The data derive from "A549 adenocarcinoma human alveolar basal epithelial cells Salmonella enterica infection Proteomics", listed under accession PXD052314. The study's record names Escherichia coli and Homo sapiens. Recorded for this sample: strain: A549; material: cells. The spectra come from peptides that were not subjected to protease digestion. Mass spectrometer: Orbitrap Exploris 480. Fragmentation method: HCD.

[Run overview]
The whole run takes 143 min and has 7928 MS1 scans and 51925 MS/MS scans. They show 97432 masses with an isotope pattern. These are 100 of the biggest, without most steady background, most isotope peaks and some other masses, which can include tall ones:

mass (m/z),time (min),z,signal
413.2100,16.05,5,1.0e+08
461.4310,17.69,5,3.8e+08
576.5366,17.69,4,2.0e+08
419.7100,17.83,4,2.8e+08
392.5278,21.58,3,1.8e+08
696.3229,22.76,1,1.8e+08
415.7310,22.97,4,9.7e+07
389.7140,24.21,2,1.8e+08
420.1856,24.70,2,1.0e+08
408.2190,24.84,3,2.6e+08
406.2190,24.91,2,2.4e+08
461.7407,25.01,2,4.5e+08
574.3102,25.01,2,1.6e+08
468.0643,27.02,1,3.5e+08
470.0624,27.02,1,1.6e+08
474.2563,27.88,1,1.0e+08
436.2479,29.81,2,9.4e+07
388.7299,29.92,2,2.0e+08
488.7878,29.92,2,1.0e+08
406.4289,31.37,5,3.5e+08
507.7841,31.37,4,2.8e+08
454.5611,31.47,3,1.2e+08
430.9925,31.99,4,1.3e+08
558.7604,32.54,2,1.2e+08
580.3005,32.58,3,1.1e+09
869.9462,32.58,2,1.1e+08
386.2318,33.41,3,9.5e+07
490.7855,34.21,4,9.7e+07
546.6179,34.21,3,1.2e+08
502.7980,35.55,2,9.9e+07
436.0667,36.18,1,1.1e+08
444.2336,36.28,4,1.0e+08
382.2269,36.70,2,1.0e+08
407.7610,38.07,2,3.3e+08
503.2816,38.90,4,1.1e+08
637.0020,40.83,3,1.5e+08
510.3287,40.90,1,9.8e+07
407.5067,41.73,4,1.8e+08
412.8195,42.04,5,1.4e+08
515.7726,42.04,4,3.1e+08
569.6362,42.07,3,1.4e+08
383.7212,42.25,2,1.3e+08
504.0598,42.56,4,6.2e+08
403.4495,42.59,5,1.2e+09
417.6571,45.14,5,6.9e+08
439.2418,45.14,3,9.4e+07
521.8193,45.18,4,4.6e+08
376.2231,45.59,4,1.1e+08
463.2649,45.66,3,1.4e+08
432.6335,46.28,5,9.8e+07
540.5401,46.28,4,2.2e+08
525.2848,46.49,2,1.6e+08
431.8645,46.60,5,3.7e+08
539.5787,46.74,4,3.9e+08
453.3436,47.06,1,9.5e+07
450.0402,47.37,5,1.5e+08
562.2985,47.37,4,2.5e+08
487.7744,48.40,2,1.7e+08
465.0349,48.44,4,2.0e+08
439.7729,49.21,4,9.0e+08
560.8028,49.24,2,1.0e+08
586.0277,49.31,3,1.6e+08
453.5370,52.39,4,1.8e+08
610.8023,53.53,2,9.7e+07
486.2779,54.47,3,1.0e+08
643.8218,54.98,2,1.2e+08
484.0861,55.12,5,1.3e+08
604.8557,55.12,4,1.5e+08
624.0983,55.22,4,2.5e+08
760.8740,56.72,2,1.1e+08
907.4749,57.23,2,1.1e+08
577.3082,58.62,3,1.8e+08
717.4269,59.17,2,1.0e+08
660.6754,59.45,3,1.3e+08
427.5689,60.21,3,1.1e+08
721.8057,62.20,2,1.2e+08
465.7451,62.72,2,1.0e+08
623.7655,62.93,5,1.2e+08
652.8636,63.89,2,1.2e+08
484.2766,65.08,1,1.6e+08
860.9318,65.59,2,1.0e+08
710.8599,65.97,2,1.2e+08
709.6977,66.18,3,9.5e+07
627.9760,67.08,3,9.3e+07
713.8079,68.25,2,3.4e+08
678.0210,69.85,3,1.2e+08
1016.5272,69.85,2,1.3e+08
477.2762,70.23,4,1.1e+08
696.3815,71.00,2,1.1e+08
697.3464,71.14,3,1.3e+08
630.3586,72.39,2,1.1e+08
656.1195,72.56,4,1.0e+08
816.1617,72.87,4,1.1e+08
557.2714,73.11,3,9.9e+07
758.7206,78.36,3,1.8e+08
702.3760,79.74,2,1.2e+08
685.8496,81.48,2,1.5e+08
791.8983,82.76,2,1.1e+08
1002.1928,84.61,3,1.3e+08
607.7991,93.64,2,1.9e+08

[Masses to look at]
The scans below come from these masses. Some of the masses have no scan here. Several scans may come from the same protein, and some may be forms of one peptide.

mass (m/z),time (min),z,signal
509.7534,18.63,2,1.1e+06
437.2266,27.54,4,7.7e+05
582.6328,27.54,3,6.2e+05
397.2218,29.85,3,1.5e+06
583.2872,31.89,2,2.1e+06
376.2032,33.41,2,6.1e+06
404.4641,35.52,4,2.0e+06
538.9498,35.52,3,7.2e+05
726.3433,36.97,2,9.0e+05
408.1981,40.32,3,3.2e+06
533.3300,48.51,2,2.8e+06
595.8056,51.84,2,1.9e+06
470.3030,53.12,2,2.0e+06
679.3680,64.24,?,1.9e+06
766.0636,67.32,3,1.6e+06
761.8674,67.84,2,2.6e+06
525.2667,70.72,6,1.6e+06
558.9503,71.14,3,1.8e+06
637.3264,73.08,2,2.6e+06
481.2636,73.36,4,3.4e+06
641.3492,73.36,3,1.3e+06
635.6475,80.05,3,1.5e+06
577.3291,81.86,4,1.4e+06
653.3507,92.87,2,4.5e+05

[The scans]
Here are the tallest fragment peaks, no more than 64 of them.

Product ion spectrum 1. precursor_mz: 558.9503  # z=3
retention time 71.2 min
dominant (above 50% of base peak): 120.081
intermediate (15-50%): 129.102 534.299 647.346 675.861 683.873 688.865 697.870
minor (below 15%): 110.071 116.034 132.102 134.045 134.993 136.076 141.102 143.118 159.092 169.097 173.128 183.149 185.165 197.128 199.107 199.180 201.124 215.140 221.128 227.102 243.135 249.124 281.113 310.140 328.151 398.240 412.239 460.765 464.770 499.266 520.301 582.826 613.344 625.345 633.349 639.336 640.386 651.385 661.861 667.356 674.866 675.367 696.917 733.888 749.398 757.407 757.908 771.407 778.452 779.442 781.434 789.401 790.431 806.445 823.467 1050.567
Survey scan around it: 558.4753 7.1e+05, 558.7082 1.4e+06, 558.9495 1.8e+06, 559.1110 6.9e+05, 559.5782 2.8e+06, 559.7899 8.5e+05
Proposed peptide: RWRNPIPFPETFD (99%)
From: Retrotransposon Gag-like protein 8A (RTL8A, Q9BWD3) (or a close relative)
Fragment matches: 120.081 immonium F | 647.346 b10++ | 688.865 b11-H2O++ | 534.299 b8++ | 697.870 b11++ | 281.113 y2 | 134.045 y1 | 221.128 int(TF-CO) | 310.140 int(PET-H2O) | 227.102 int(PE) | 806.445 b6-NH3 | 412.239 b6++ | 1050.567 b8-NH3 | 249.124 int(TF) | 159.092 immonium W | 771.407 b12++ | 582.826 b9++ | 460.765 b7++ | 199.107 int(PE-CO) | 823.467 b6 | 328.151 int(PET) | 116.034 y1-H2O

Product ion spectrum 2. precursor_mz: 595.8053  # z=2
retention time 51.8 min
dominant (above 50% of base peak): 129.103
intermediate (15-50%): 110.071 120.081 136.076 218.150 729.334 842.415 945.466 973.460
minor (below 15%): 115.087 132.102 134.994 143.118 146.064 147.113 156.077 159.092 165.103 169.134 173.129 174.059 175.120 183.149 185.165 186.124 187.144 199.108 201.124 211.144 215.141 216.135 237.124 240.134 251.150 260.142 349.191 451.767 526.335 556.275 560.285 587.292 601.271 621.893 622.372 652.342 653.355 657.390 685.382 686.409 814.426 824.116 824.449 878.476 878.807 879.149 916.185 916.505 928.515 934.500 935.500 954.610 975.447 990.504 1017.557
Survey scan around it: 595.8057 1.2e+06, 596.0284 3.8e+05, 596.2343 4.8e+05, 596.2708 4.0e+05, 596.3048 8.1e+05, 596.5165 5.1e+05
Proposed peptide: [Acetyl]-MDGRVQLMKA (99%)
From: Retrotransposon Gag-like protein 8A (RTL8A, Q9BWD3)
Fragment matches: 973.460 b8 | 842.415 b7 | 218.150 y2 | 945.466 a8 | 729.334 b6 | 814.426 a7 | 201.124 y2-NH3 | 174.059 b1 | 146.064 a1 | 1017.557 y9 | 587.292 precursor-NH3++ | 349.191 y3 | 451.767 y8++

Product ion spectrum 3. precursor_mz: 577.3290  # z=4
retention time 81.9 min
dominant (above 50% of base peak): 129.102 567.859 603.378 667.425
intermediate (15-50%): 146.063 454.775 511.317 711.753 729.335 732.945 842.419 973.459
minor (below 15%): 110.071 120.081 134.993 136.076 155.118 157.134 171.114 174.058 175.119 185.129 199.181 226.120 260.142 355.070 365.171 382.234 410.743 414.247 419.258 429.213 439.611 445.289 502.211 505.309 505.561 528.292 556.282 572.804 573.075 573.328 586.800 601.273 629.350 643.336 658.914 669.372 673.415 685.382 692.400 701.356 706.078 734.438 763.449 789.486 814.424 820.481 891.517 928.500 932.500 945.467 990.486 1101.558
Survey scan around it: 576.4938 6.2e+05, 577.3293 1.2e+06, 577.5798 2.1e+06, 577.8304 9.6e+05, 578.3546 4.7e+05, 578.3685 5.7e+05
Against scan 2, this peptide measures about 1115.69 Da heavier. The peaks in common include that scan's b1, b6, b7 and b8.
Proposed peptide: [Acetyl]-MDGRVQLMKALLAGPLRPAAR (99%)
From: Retrotransposon Gag-like protein 8A (RTL8A, Q9BWD3)
Fragment matches: 603.378 y12++ | 667.425 y13++ | 567.859 y11++ | 511.317 y10++ | 973.459 b8 | 842.419 b7 | 711.753 y20+++ | 729.335 b6 | 454.775 y9++ | 732.945 y14++ | 146.063 a1 | 174.058 b1 | 586.800 b10++ | 814.424 a7 | 175.119 y1 | 945.467 a8 | 419.258 y8++ | 673.415 y19+++ | 505.309 y19++++ | 445.289 y13+++ | 414.247 y4 | 260.142 int(MK) | 820.481 y8-NH3 | 157.134 int(AL-CO) | 891.517 y9-NH3 | 601.273 b5 | 1101.558 b9 | 789.486 y15++ | 505.561 y19++++ isotope | 185.129 int(AL) | 573.075 precursor-NH3++++ | 643.336 b11++ | 573.328 precursor-NH3++++ isotope | 365.171 b6++ | 226.120 int(AGP) | 382.234 y7-NH3++ | 658.914 y13-NH3++ | 410.743 y8-NH3++ | 502.211 b4

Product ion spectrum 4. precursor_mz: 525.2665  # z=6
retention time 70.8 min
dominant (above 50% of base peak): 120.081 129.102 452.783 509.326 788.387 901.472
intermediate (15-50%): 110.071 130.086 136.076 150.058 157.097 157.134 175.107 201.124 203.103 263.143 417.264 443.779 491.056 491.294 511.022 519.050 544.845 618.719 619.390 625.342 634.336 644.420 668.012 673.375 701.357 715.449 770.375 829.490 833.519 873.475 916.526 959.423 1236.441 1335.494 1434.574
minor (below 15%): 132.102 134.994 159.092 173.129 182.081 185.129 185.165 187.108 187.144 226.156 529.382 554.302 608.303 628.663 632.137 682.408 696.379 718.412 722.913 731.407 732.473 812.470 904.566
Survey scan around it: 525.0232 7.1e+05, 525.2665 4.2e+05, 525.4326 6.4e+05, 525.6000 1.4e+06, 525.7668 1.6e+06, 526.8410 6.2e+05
Proposed peptide: unknown

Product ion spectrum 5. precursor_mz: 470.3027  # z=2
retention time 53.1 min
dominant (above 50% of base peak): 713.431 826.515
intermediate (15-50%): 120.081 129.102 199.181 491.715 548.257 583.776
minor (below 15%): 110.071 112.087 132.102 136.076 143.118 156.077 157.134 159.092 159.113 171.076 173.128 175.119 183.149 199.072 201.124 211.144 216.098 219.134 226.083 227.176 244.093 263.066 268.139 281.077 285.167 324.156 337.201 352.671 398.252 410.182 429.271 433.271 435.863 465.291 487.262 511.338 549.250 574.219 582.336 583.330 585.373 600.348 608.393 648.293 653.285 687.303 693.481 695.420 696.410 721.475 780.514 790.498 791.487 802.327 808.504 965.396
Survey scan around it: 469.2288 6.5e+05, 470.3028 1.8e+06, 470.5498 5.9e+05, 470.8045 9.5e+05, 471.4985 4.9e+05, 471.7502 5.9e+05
Proposed peptide: ILQRPLSL (99%)
From: Esterase OVCA2 (OVCA2, Q8WZ82)
Fragment matches: 713.431 y6 | 826.515 y7 | 199.181 a2 | 585.373 y5 | 695.420 y6-H2O | 696.410 y6-NH3 | 227.176 b2 | 132.102 y1 | 219.134 y2 | 721.475 b6 | 808.504 b7 | 693.481 a6 | 183.149 int(PL-CO) | 511.338 b4 | 201.124 y2-H2O | 429.271 y4 | 285.167 int(QR) | 608.393 b5 | 211.144 int(PL) | 790.498 b7-H2O | 398.252 int(LQR) | 780.514 a7 | 112.087 immonium R-NH3

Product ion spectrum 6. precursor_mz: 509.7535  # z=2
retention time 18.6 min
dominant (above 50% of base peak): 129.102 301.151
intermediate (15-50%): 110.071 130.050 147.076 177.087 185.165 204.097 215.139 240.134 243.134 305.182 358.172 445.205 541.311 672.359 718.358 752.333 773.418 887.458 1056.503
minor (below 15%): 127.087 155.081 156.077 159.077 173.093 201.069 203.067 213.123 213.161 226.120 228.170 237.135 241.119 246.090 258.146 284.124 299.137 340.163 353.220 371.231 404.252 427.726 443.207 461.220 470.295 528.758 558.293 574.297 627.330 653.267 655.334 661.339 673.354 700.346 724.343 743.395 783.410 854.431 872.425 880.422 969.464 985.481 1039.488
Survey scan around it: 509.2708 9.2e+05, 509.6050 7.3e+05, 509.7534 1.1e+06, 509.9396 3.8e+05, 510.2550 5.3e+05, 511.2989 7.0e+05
Proposed peptide: MNKSLSGPGQ (99%)
From: Actin-related protein 2/3 complex subunit 3 (ARPC3, O15145)
Fragment matches: 301.151 y3 | 147.076 y1 | 887.458 y9 | 358.172 y4 | 773.418 y8 | 130.050 y1-NH3 | 718.358 b7 | 445.205 y5 | 204.097 y2 | 854.431 b9-H2O | 246.090 b2 | 284.124 y3-NH3 | 461.220 b4 | 299.137 int(SGPG) | 574.297 b5 | 700.346 b7-H2O | 340.163 y4-H2O | 661.339 b6 | 443.207 b4-H2O | 872.425 b9 | 558.293 y6
Apparently also in the isolation window: KELVSDANQHVKSA (3+, m/z 509.27): 177.087 y2 | 258.146 b2 | 305.182 y3 | 371.231 b3 | 404.252 y4 | 470.295 b4 | 541.311 y5 | 672.359 b6 | 743.395 b7 | 783.410 y7 | 1056.503 y10

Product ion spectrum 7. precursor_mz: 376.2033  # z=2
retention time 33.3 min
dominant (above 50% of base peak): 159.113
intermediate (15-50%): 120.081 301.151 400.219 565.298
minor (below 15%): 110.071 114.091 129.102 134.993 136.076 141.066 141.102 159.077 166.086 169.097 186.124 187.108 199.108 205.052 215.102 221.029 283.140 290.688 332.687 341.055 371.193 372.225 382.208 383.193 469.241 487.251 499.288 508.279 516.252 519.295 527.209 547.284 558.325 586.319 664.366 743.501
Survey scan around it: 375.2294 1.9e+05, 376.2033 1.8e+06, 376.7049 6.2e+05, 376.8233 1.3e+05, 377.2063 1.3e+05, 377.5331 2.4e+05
Proposed peptide: not identified

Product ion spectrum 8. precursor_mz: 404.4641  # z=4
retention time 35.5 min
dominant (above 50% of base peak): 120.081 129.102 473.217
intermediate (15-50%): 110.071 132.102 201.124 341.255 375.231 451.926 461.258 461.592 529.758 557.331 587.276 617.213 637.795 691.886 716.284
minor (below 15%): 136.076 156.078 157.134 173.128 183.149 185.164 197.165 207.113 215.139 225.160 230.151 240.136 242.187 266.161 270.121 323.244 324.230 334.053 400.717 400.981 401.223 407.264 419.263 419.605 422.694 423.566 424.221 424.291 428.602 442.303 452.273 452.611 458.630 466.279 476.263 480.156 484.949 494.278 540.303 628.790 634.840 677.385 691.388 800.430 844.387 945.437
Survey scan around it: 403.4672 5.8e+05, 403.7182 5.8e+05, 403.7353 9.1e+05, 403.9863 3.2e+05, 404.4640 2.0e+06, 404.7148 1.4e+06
Proposed peptide: KLVTDEALDREQTP (90%)
From: Protocadherin gamma-B7 (PCDHGB7, Q9Y5F8)
Fragment matches: 557.331 b5 | 341.255 b3 | 529.758 y9++ | 587.276 y10++ | 637.795 y11++ | 225.160 b2-NH3 | 540.303 b5-NH3 | 242.187 b2 | 323.244 b3-H2O | 324.230 b3-NH3 | 424.291 b4-H2O | 424.221 b11+++ | 628.790 y11-H2O++ | 442.303 b4

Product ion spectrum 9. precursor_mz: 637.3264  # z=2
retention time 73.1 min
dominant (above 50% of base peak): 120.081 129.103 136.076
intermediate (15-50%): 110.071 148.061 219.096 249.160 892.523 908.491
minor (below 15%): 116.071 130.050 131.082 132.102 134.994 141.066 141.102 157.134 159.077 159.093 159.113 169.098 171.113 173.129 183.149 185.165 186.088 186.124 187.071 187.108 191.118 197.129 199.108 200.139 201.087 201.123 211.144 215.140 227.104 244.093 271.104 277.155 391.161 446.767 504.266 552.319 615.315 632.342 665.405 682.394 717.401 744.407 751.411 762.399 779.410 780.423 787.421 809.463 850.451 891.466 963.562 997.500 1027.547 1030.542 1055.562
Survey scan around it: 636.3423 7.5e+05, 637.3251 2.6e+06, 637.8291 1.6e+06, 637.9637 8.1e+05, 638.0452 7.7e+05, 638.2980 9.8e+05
Proposed peptide: YLKFLDQFAE (98%)
From: Esterase OVCA2 (OVCA2, Q8WZ82)
Fragment matches: 120.081 immonium F | 136.076 immonium Y | 148.061 y1 | 219.096 y2 | 249.160 a2 | 908.491 b7 | 780.423 b6 | 244.093 int(DQ) | 130.050 y1-H2O | 552.319 b4 | 997.500 y8 | 277.155 b2 | 665.405 b5 | 891.466 b7-NH3 | 391.161 int(DQF) | 201.087 y2-H2O | 1055.562 b8

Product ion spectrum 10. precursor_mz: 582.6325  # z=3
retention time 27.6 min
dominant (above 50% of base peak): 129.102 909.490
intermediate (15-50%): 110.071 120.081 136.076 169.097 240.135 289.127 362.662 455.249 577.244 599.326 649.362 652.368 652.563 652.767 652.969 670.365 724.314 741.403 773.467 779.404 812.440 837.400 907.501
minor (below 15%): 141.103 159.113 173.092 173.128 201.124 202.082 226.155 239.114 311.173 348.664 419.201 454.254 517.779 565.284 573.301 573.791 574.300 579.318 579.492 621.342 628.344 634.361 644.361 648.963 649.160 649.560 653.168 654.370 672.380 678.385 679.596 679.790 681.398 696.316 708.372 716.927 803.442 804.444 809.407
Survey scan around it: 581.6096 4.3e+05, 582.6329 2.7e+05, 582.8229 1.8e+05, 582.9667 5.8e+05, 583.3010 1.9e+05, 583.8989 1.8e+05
Proposed peptide: THSGGHFIPAAAPQRQA (99%)
From: Esterase OVCA2 (OVCA2, Q8WZ82)
Fragment matches: 909.490 y9 | 599.326 y5 | 120.081 immonium F | 577.244 b6 | 362.662 b7++ | 741.403 y7 | 724.314 b7 | 289.127 b6++ | 812.440 y8 | 110.071 immonium H | 837.400 b8 | 670.365 y6 | 455.249 y9++ | 169.097 int(PA) | 240.135 int(PAA) | 141.103 int(PA-CO) | 239.114 b2 | 311.173 int(PAAA) | 809.407 a8 | 202.082 int(SGG) | 565.284 b12-H2O++ | 419.201 b8++

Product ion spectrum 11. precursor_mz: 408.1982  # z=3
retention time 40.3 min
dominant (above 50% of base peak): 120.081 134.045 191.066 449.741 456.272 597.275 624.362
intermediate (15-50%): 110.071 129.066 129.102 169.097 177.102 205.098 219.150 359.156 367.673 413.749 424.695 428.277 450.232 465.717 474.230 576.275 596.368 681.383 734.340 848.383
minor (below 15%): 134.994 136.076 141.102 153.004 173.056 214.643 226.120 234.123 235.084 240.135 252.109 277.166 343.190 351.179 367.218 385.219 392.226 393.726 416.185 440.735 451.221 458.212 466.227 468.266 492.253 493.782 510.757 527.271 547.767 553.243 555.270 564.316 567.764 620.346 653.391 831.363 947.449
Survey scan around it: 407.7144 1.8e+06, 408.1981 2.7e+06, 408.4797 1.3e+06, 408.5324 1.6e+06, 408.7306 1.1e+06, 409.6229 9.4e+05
Proposed peptide: AGFVNHFGRSM (99%)
From: Double-strand break repair protein MRE11 (MRE11, P49959)
Fragment matches: 120.081 immonium F | 597.275 y5 | 848.383 y7 | 734.340 y6 | 576.275 y10++ | 424.695 y7++ | 367.673 y6++ | 359.156 y6-NH3++ | 110.071 immonium H | 474.230 y8++ | 129.066 b2 | 465.717 y8-NH3++ | 416.185 y7-NH3++ | 547.767 y9++ | 947.449 y8 | 567.764 y10-NH3++ | 831.363 y7-NH3 | 351.179 int(VNH)

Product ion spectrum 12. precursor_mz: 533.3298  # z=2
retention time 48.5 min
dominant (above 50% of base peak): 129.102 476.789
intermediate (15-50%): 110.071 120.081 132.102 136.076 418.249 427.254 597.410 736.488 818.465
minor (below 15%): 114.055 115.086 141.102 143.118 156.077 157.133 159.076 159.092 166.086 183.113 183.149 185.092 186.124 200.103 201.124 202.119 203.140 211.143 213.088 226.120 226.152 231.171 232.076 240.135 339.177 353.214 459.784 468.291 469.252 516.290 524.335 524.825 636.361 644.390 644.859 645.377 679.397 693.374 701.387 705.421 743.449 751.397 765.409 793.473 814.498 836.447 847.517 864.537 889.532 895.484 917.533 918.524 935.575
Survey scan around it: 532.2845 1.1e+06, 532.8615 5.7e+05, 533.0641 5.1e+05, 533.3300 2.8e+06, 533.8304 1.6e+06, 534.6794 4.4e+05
Proposed peptide: [Acetyl]-AAQRPLRVL (99%)
From: Esterase OVCA2 (OVCA2, Q8WZ82)
Fragment matches: 597.410 y5 | 418.249 b7++ | 818.465 b7-NH3 | 736.488 y6-NH3 | 132.102 y1 | 469.252 b4 | 864.537 y7-NH3 | 185.092 b2 | 935.575 y8-NH3 | 917.533 b8-NH3 | 468.291 y8-NH3++ | 231.171 y2 | 114.055 b1

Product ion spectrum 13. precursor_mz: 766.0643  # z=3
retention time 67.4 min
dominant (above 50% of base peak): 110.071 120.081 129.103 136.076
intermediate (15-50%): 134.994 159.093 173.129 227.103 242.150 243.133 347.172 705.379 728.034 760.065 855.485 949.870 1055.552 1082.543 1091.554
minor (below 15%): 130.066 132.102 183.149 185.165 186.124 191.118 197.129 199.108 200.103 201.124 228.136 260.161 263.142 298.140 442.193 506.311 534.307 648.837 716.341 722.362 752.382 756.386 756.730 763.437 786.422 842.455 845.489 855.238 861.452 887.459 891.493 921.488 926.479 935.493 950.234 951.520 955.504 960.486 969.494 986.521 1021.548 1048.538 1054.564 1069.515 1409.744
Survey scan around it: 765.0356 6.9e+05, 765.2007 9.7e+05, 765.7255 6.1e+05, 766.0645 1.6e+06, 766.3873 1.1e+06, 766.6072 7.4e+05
Proposed peptide: PSLHVFGDTDKVIPSQESVQL (90%)
From: Esterase OVCA2 (OVCA2, Q8WZ82)
Fragment matches: 120.081 immonium F | 110.071 immonium H | 242.150 y2-H2O | 243.133 y2-NH3 | 760.065 precursor-H2O+++ | 705.379 b13++ | 1091.554 y20-NH3++ | 442.193 int(PSQE) | 534.307 b5 | 132.102 y1 | 260.161 y2 | 648.837 b12++ | 960.486 b18-H2O++ | 887.459 y8 | 969.494 b18++ | 1409.744 b13 | 1069.515 b10 | 506.311 a5 | 861.452 b16++

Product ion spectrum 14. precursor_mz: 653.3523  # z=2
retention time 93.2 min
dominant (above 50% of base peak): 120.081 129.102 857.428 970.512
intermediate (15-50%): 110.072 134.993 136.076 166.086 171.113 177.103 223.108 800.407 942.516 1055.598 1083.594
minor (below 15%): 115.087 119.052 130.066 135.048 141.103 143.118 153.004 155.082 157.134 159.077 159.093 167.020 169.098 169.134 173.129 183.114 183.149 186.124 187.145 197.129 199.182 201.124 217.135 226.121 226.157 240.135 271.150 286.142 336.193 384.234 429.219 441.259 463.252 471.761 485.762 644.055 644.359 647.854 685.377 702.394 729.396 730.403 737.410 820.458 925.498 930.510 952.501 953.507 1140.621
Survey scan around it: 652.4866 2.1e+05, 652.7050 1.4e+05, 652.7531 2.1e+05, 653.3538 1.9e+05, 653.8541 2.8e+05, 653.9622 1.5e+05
Proposed peptide: NRLGPFDGLLGF (99%)
From: Esterase OVCA2 (OVCA2, Q8WZ82)
Fragment matches: 970.512 b9 | 120.081 immonium F | 857.428 b8 | 942.516 a9 | 166.086 y1 | 223.108 y2 | 1083.594 b10 | 1055.598 a10 | 800.407 b7 | 171.113 int(LG) | 1140.621 b11 | 429.219 b8++ | 143.118 int(LG-CO) | 336.193 y3 | 685.377 b6 | 441.259 b4 | 155.082 int(GP) | 485.762 b9++ | 271.150 b2 | 384.234 b3 | 952.501 b9-H2O | 286.142 int(DGL)

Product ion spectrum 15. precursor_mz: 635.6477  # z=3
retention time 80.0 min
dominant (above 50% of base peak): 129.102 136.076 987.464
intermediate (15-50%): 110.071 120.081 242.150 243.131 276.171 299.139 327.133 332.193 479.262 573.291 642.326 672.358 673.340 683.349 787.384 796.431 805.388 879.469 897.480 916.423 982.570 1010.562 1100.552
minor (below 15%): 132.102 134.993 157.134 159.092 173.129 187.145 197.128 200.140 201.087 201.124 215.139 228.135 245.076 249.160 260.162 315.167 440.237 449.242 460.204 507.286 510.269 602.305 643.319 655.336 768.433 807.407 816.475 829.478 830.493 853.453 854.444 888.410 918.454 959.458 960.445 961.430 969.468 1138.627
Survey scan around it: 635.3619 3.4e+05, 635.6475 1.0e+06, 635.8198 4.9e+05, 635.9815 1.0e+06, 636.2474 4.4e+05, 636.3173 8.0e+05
Proposed peptide: KDTDIVDEAIYYFKAN (99%)
From: Actin-related protein 2/3 complex subunit 3 (ARPC3, O15145)
Fragment matches: 136.076 immonium Y | 987.464 b9 | 120.081 immonium F | 805.388 y6 | 642.326 y5 | 479.262 y4 | 916.423 b8 | 276.171 int(FK) | 787.384 b7 | 332.193 y3 | 672.358 b6 | 1100.552 b10 | 299.139 int(YY-CO) | 573.291 b5 | 327.133 int(YY) | 510.269 int(YFKA) | 245.076 int(DE) | 201.087 int(EA) | 655.336 b6-NH3 | 460.204 b4 | 200.140 int(KA) | 315.167 y3-NH3

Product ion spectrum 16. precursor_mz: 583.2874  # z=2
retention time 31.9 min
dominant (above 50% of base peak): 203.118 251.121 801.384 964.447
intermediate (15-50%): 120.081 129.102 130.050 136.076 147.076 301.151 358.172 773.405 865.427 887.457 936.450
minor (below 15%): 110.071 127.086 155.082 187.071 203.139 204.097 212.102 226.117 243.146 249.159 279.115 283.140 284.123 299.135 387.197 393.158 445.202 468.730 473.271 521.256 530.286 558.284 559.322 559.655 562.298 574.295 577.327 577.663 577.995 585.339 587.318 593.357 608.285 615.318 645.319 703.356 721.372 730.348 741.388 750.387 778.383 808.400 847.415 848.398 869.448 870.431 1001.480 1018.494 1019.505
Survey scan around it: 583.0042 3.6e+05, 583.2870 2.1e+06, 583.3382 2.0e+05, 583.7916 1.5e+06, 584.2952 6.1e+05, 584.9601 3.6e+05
Compared with scan 6, the neutral mass is about 147.07 Da heavier. The peaks in common include that scan's y1, y2, y3, y4, y5, y6, y8 and y9. Moved by the same mass: that scan's b2 to 393.158 (b3 here), b4 to 608.285 (b5 here), b5 to 721.372 (b6 here), b6 to 808.400 (b7 here), b7 to 865.427 (b8 here).
Proposed peptide: FMNKSLSGPGQ (99%)
From: Actin-related protein 2/3 complex subunit 3 (ARPC3, O15145)
Fragment matches: 251.121 a2 | 887.457 y9 | 301.151 y3 | 120.081 immonium F | 147.076 y1 | 358.172 y4 | 773.405 y8 | 865.427 b8 | 130.050 y1-NH3 | 445.202 y5 | 155.082 int(GP) | 279.115 b2 | 204.097 y2 | 243.146 int(NK) | 1019.505 b10 | 1018.494 y10 | 869.448 y9-H2O | 870.431 y9-NH3 | 721.372 b6 | 848.398 b8-NH3 | 808.400 b7 | 284.123 y3-NH3 | 608.285 b5 | 393.158 b3 | 847.415 b8-H2O | 521.256 b4 | 212.102 int(GPG) | 299.135 int(SGPG) | 127.086 int(GP-CO) | 187.071 y2-NH3 | 1001.480 b10-H2O | 703.356 b6-H2O | 645.319 y7 | 283.140 y3-H2O | 558.284 y6

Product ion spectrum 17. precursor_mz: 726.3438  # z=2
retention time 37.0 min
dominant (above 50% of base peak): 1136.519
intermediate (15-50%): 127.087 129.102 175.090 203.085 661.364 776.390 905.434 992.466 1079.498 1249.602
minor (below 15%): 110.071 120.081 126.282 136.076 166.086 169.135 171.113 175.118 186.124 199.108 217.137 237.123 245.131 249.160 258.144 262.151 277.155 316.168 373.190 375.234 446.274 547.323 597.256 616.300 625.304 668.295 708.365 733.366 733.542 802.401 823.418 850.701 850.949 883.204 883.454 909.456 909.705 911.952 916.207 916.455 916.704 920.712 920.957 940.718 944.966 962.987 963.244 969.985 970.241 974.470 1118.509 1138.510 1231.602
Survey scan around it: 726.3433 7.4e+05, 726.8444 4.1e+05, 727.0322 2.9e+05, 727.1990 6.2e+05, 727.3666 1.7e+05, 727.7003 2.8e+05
Proposed peptide: AMLGSSEDNTALSR (99%)
From: Sorting nexin-1 (SNX1, Q13596)
Fragment matches: 1136.519 y11 | 175.090 a2 | 203.085 b2 | 992.466 y9 | 1079.498 y10 | 1249.602 y12 | 776.390 y7 | 905.434 y8 | 661.364 y6 | 262.151 y2 | 1118.509 y11-H2O | 446.274 y4 | 171.113 int(LG) | 217.137 int(ML-CO) | 625.304 y12++ | 375.234 y3 | 547.323 y5 | 175.118 y1 | 616.300 y12-H2O++ | 316.168 b3 | 258.144 int(LGS) | 245.131 int(ML) | 1231.602 y12-H2O | 373.190 b4

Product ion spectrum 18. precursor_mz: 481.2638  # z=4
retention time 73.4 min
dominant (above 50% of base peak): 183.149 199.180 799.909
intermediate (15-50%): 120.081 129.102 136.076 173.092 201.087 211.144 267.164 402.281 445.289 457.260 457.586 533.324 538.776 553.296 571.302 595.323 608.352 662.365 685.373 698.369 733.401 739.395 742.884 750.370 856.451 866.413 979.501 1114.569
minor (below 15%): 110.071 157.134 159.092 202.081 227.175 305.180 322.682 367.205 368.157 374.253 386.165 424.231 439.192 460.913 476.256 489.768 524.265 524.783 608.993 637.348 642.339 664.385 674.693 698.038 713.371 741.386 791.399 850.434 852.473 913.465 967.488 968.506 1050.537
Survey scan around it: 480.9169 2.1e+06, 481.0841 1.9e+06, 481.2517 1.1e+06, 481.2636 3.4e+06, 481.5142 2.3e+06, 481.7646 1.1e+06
Proposed peptide: PLLNDYRGFLAEMKRV (99%)
From: Retrotransposon Gag-like protein 8A (RTL8A, Q9BWD3) (or a close relative)
Fragment matches: 799.909 y13++ | 183.149 a2 | 199.180 int(LL-CO) | 533.324 y4 | 662.365 y5 | 685.373 y11++ | 733.401 y6 | 173.092 int(AE-CO) | 211.144 b2 | 402.281 y3 | 856.451 y14++ | 201.087 int(AE) | 742.884 y12++ | 136.076 immonium Y | 553.296 b5 | 571.302 y14+++ | 267.164 y4++ | 120.081 immonium F | 595.323 b10++ | 538.776 b9++ | 524.265 int(YRGF) | 227.175 int(LL) | 608.993 y15+++ | 367.205 y6++ | 791.399 y13-NH3++ | 322.682 y5-H2O++

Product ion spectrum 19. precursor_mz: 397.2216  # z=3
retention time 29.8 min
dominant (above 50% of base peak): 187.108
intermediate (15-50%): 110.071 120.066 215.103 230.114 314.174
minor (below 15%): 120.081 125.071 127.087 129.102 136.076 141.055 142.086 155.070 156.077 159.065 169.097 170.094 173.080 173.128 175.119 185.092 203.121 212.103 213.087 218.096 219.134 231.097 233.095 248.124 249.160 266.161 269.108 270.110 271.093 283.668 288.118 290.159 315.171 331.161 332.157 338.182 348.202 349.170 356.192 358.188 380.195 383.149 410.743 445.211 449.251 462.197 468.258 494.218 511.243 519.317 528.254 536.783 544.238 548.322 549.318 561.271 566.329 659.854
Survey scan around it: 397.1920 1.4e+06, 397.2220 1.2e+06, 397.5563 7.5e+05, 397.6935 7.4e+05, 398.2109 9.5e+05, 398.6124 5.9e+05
Proposed peptide: NMHKIPLHTV (99%)
From: Double-strand break repair protein MRE11 (MRE11, P49959)
Fragment matches: 110.071 immonium H | 566.329 y5 | 356.192 y3 | 338.182 y3-H2O | 548.322 y5-H2O | 494.218 b4-NH3 | 511.243 b4 | 283.668 y5++ | 383.149 b3 | 219.134 y2 | 218.096 a2

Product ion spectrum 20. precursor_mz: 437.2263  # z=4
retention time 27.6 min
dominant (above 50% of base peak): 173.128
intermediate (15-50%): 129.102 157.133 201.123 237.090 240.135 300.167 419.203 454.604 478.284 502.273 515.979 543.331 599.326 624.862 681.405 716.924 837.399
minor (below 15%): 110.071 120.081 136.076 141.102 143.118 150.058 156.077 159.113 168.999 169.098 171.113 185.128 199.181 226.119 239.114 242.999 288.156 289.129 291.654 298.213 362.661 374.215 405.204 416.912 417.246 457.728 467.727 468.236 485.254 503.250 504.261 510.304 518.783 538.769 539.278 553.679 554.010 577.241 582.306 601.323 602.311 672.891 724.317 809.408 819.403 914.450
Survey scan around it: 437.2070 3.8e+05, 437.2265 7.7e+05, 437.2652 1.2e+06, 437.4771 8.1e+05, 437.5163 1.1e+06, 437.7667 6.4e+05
The same neutral mass as scan 10, at another charge and at about the same time. Shared peaks include that scan's b2, b6++, b7, b7++, b8, b8++ and y5.
Proposed peptide: THSGGHFIPAAAPQRQA (99%)
From: Esterase OVCA2 (OVCA2, Q8WZ82)
Fragment matches: 599.326 y5 | 300.167 y5++ | 419.203 b8++ | 837.399 b8 | 240.135 int(PAA) | 502.273 y4 | 503.250 b10++ | 120.081 immonium F | 362.661 b7++ | 110.071 immonium H | 724.317 b7 | 467.727 b9++ | 239.114 b2 | 291.654 y5-NH3++ | 374.215 y3 | 809.408 a8 | 538.769 b11++ | 289.129 b6++

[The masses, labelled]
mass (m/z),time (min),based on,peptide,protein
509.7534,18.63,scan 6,MNKSLSGPGQ,ARPC3
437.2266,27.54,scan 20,THSGGHFIPAAAPQRQA,OVCA2
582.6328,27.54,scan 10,THSGGHFIPAAAPQRQA,OVCA2
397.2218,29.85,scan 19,NMHKIPLHTV,MRE11
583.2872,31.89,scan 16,FMNKSLSGPGQ,ARPC3
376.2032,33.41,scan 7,no label,-
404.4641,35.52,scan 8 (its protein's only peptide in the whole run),KLVTDEALDREQTP,PCDHGB7 (rests on one peptide)
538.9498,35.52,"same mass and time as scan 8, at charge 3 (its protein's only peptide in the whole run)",KLVTDEALDREQTP,PCDHGB7 (rests on one peptide)
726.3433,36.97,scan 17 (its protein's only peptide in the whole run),AMLGSSEDNTALSR,SNX1 (rests on one peptide)
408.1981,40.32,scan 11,AGFVNHFGRSM,MRE11
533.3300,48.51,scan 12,[Acetyl]-AAQRPLRVL,OVCA2
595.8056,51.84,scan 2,[Acetyl]-MDGRVQLMKA,RTL8A
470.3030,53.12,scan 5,ILQRPLSL,OVCA2
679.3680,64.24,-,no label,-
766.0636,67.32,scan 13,PSLHVFGDTDKVIPSQESVQL,OVCA2
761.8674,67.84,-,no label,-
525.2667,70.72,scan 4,no label,-
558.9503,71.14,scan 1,RWRNPIPFPETFD,RTL8A (or a close relative)
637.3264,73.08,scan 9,YLKFLDQFAE,OVCA2
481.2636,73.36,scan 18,PLLNDYRGFLAEMKRV,RTL8A (or a close relative)
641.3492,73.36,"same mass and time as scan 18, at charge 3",PLLNDYRGFLAEMKRV,RTL8A (or a close relative)
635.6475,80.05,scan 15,KDTDIVDEAIYYFKAN,ARPC3
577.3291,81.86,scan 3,[Acetyl]-MDGRVQLMKALLAGPLRPAAR,RTL8A
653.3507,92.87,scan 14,NRLGPFDGLLGF,OVCA2

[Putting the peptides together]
- Scans 1, 2, 3 and 18: 4 peptides of Retrotransposon Gag-like protein 8A (RTL8A, Q9BWD3). These scans cover residues 1-34 and 89-104 of its 113 residues. 2 of the peptides could also come from a close relative.
- Scans 5, 9, 10, 12, 13, 14 and 20: 6 peptides of Esterase OVCA2 (OVCA2, Q8WZ82). These scans cover residues 2-10, 107-118, 162-190 and 201-227 of its 227 residues.
- Scans 6, 15 and 16: 3 peptides of Actin-related protein 2/3 complex subunit 3 (ARPC3, O15145). These scans cover residues 37-52 and 168-178 of its 178 residues.
- Scans 11 and 19: 2 peptides of Double-strand break repair protein MRE11 (MRE11, P49959). These scans cover residues 147-157 and 295-304 of its 708 residues.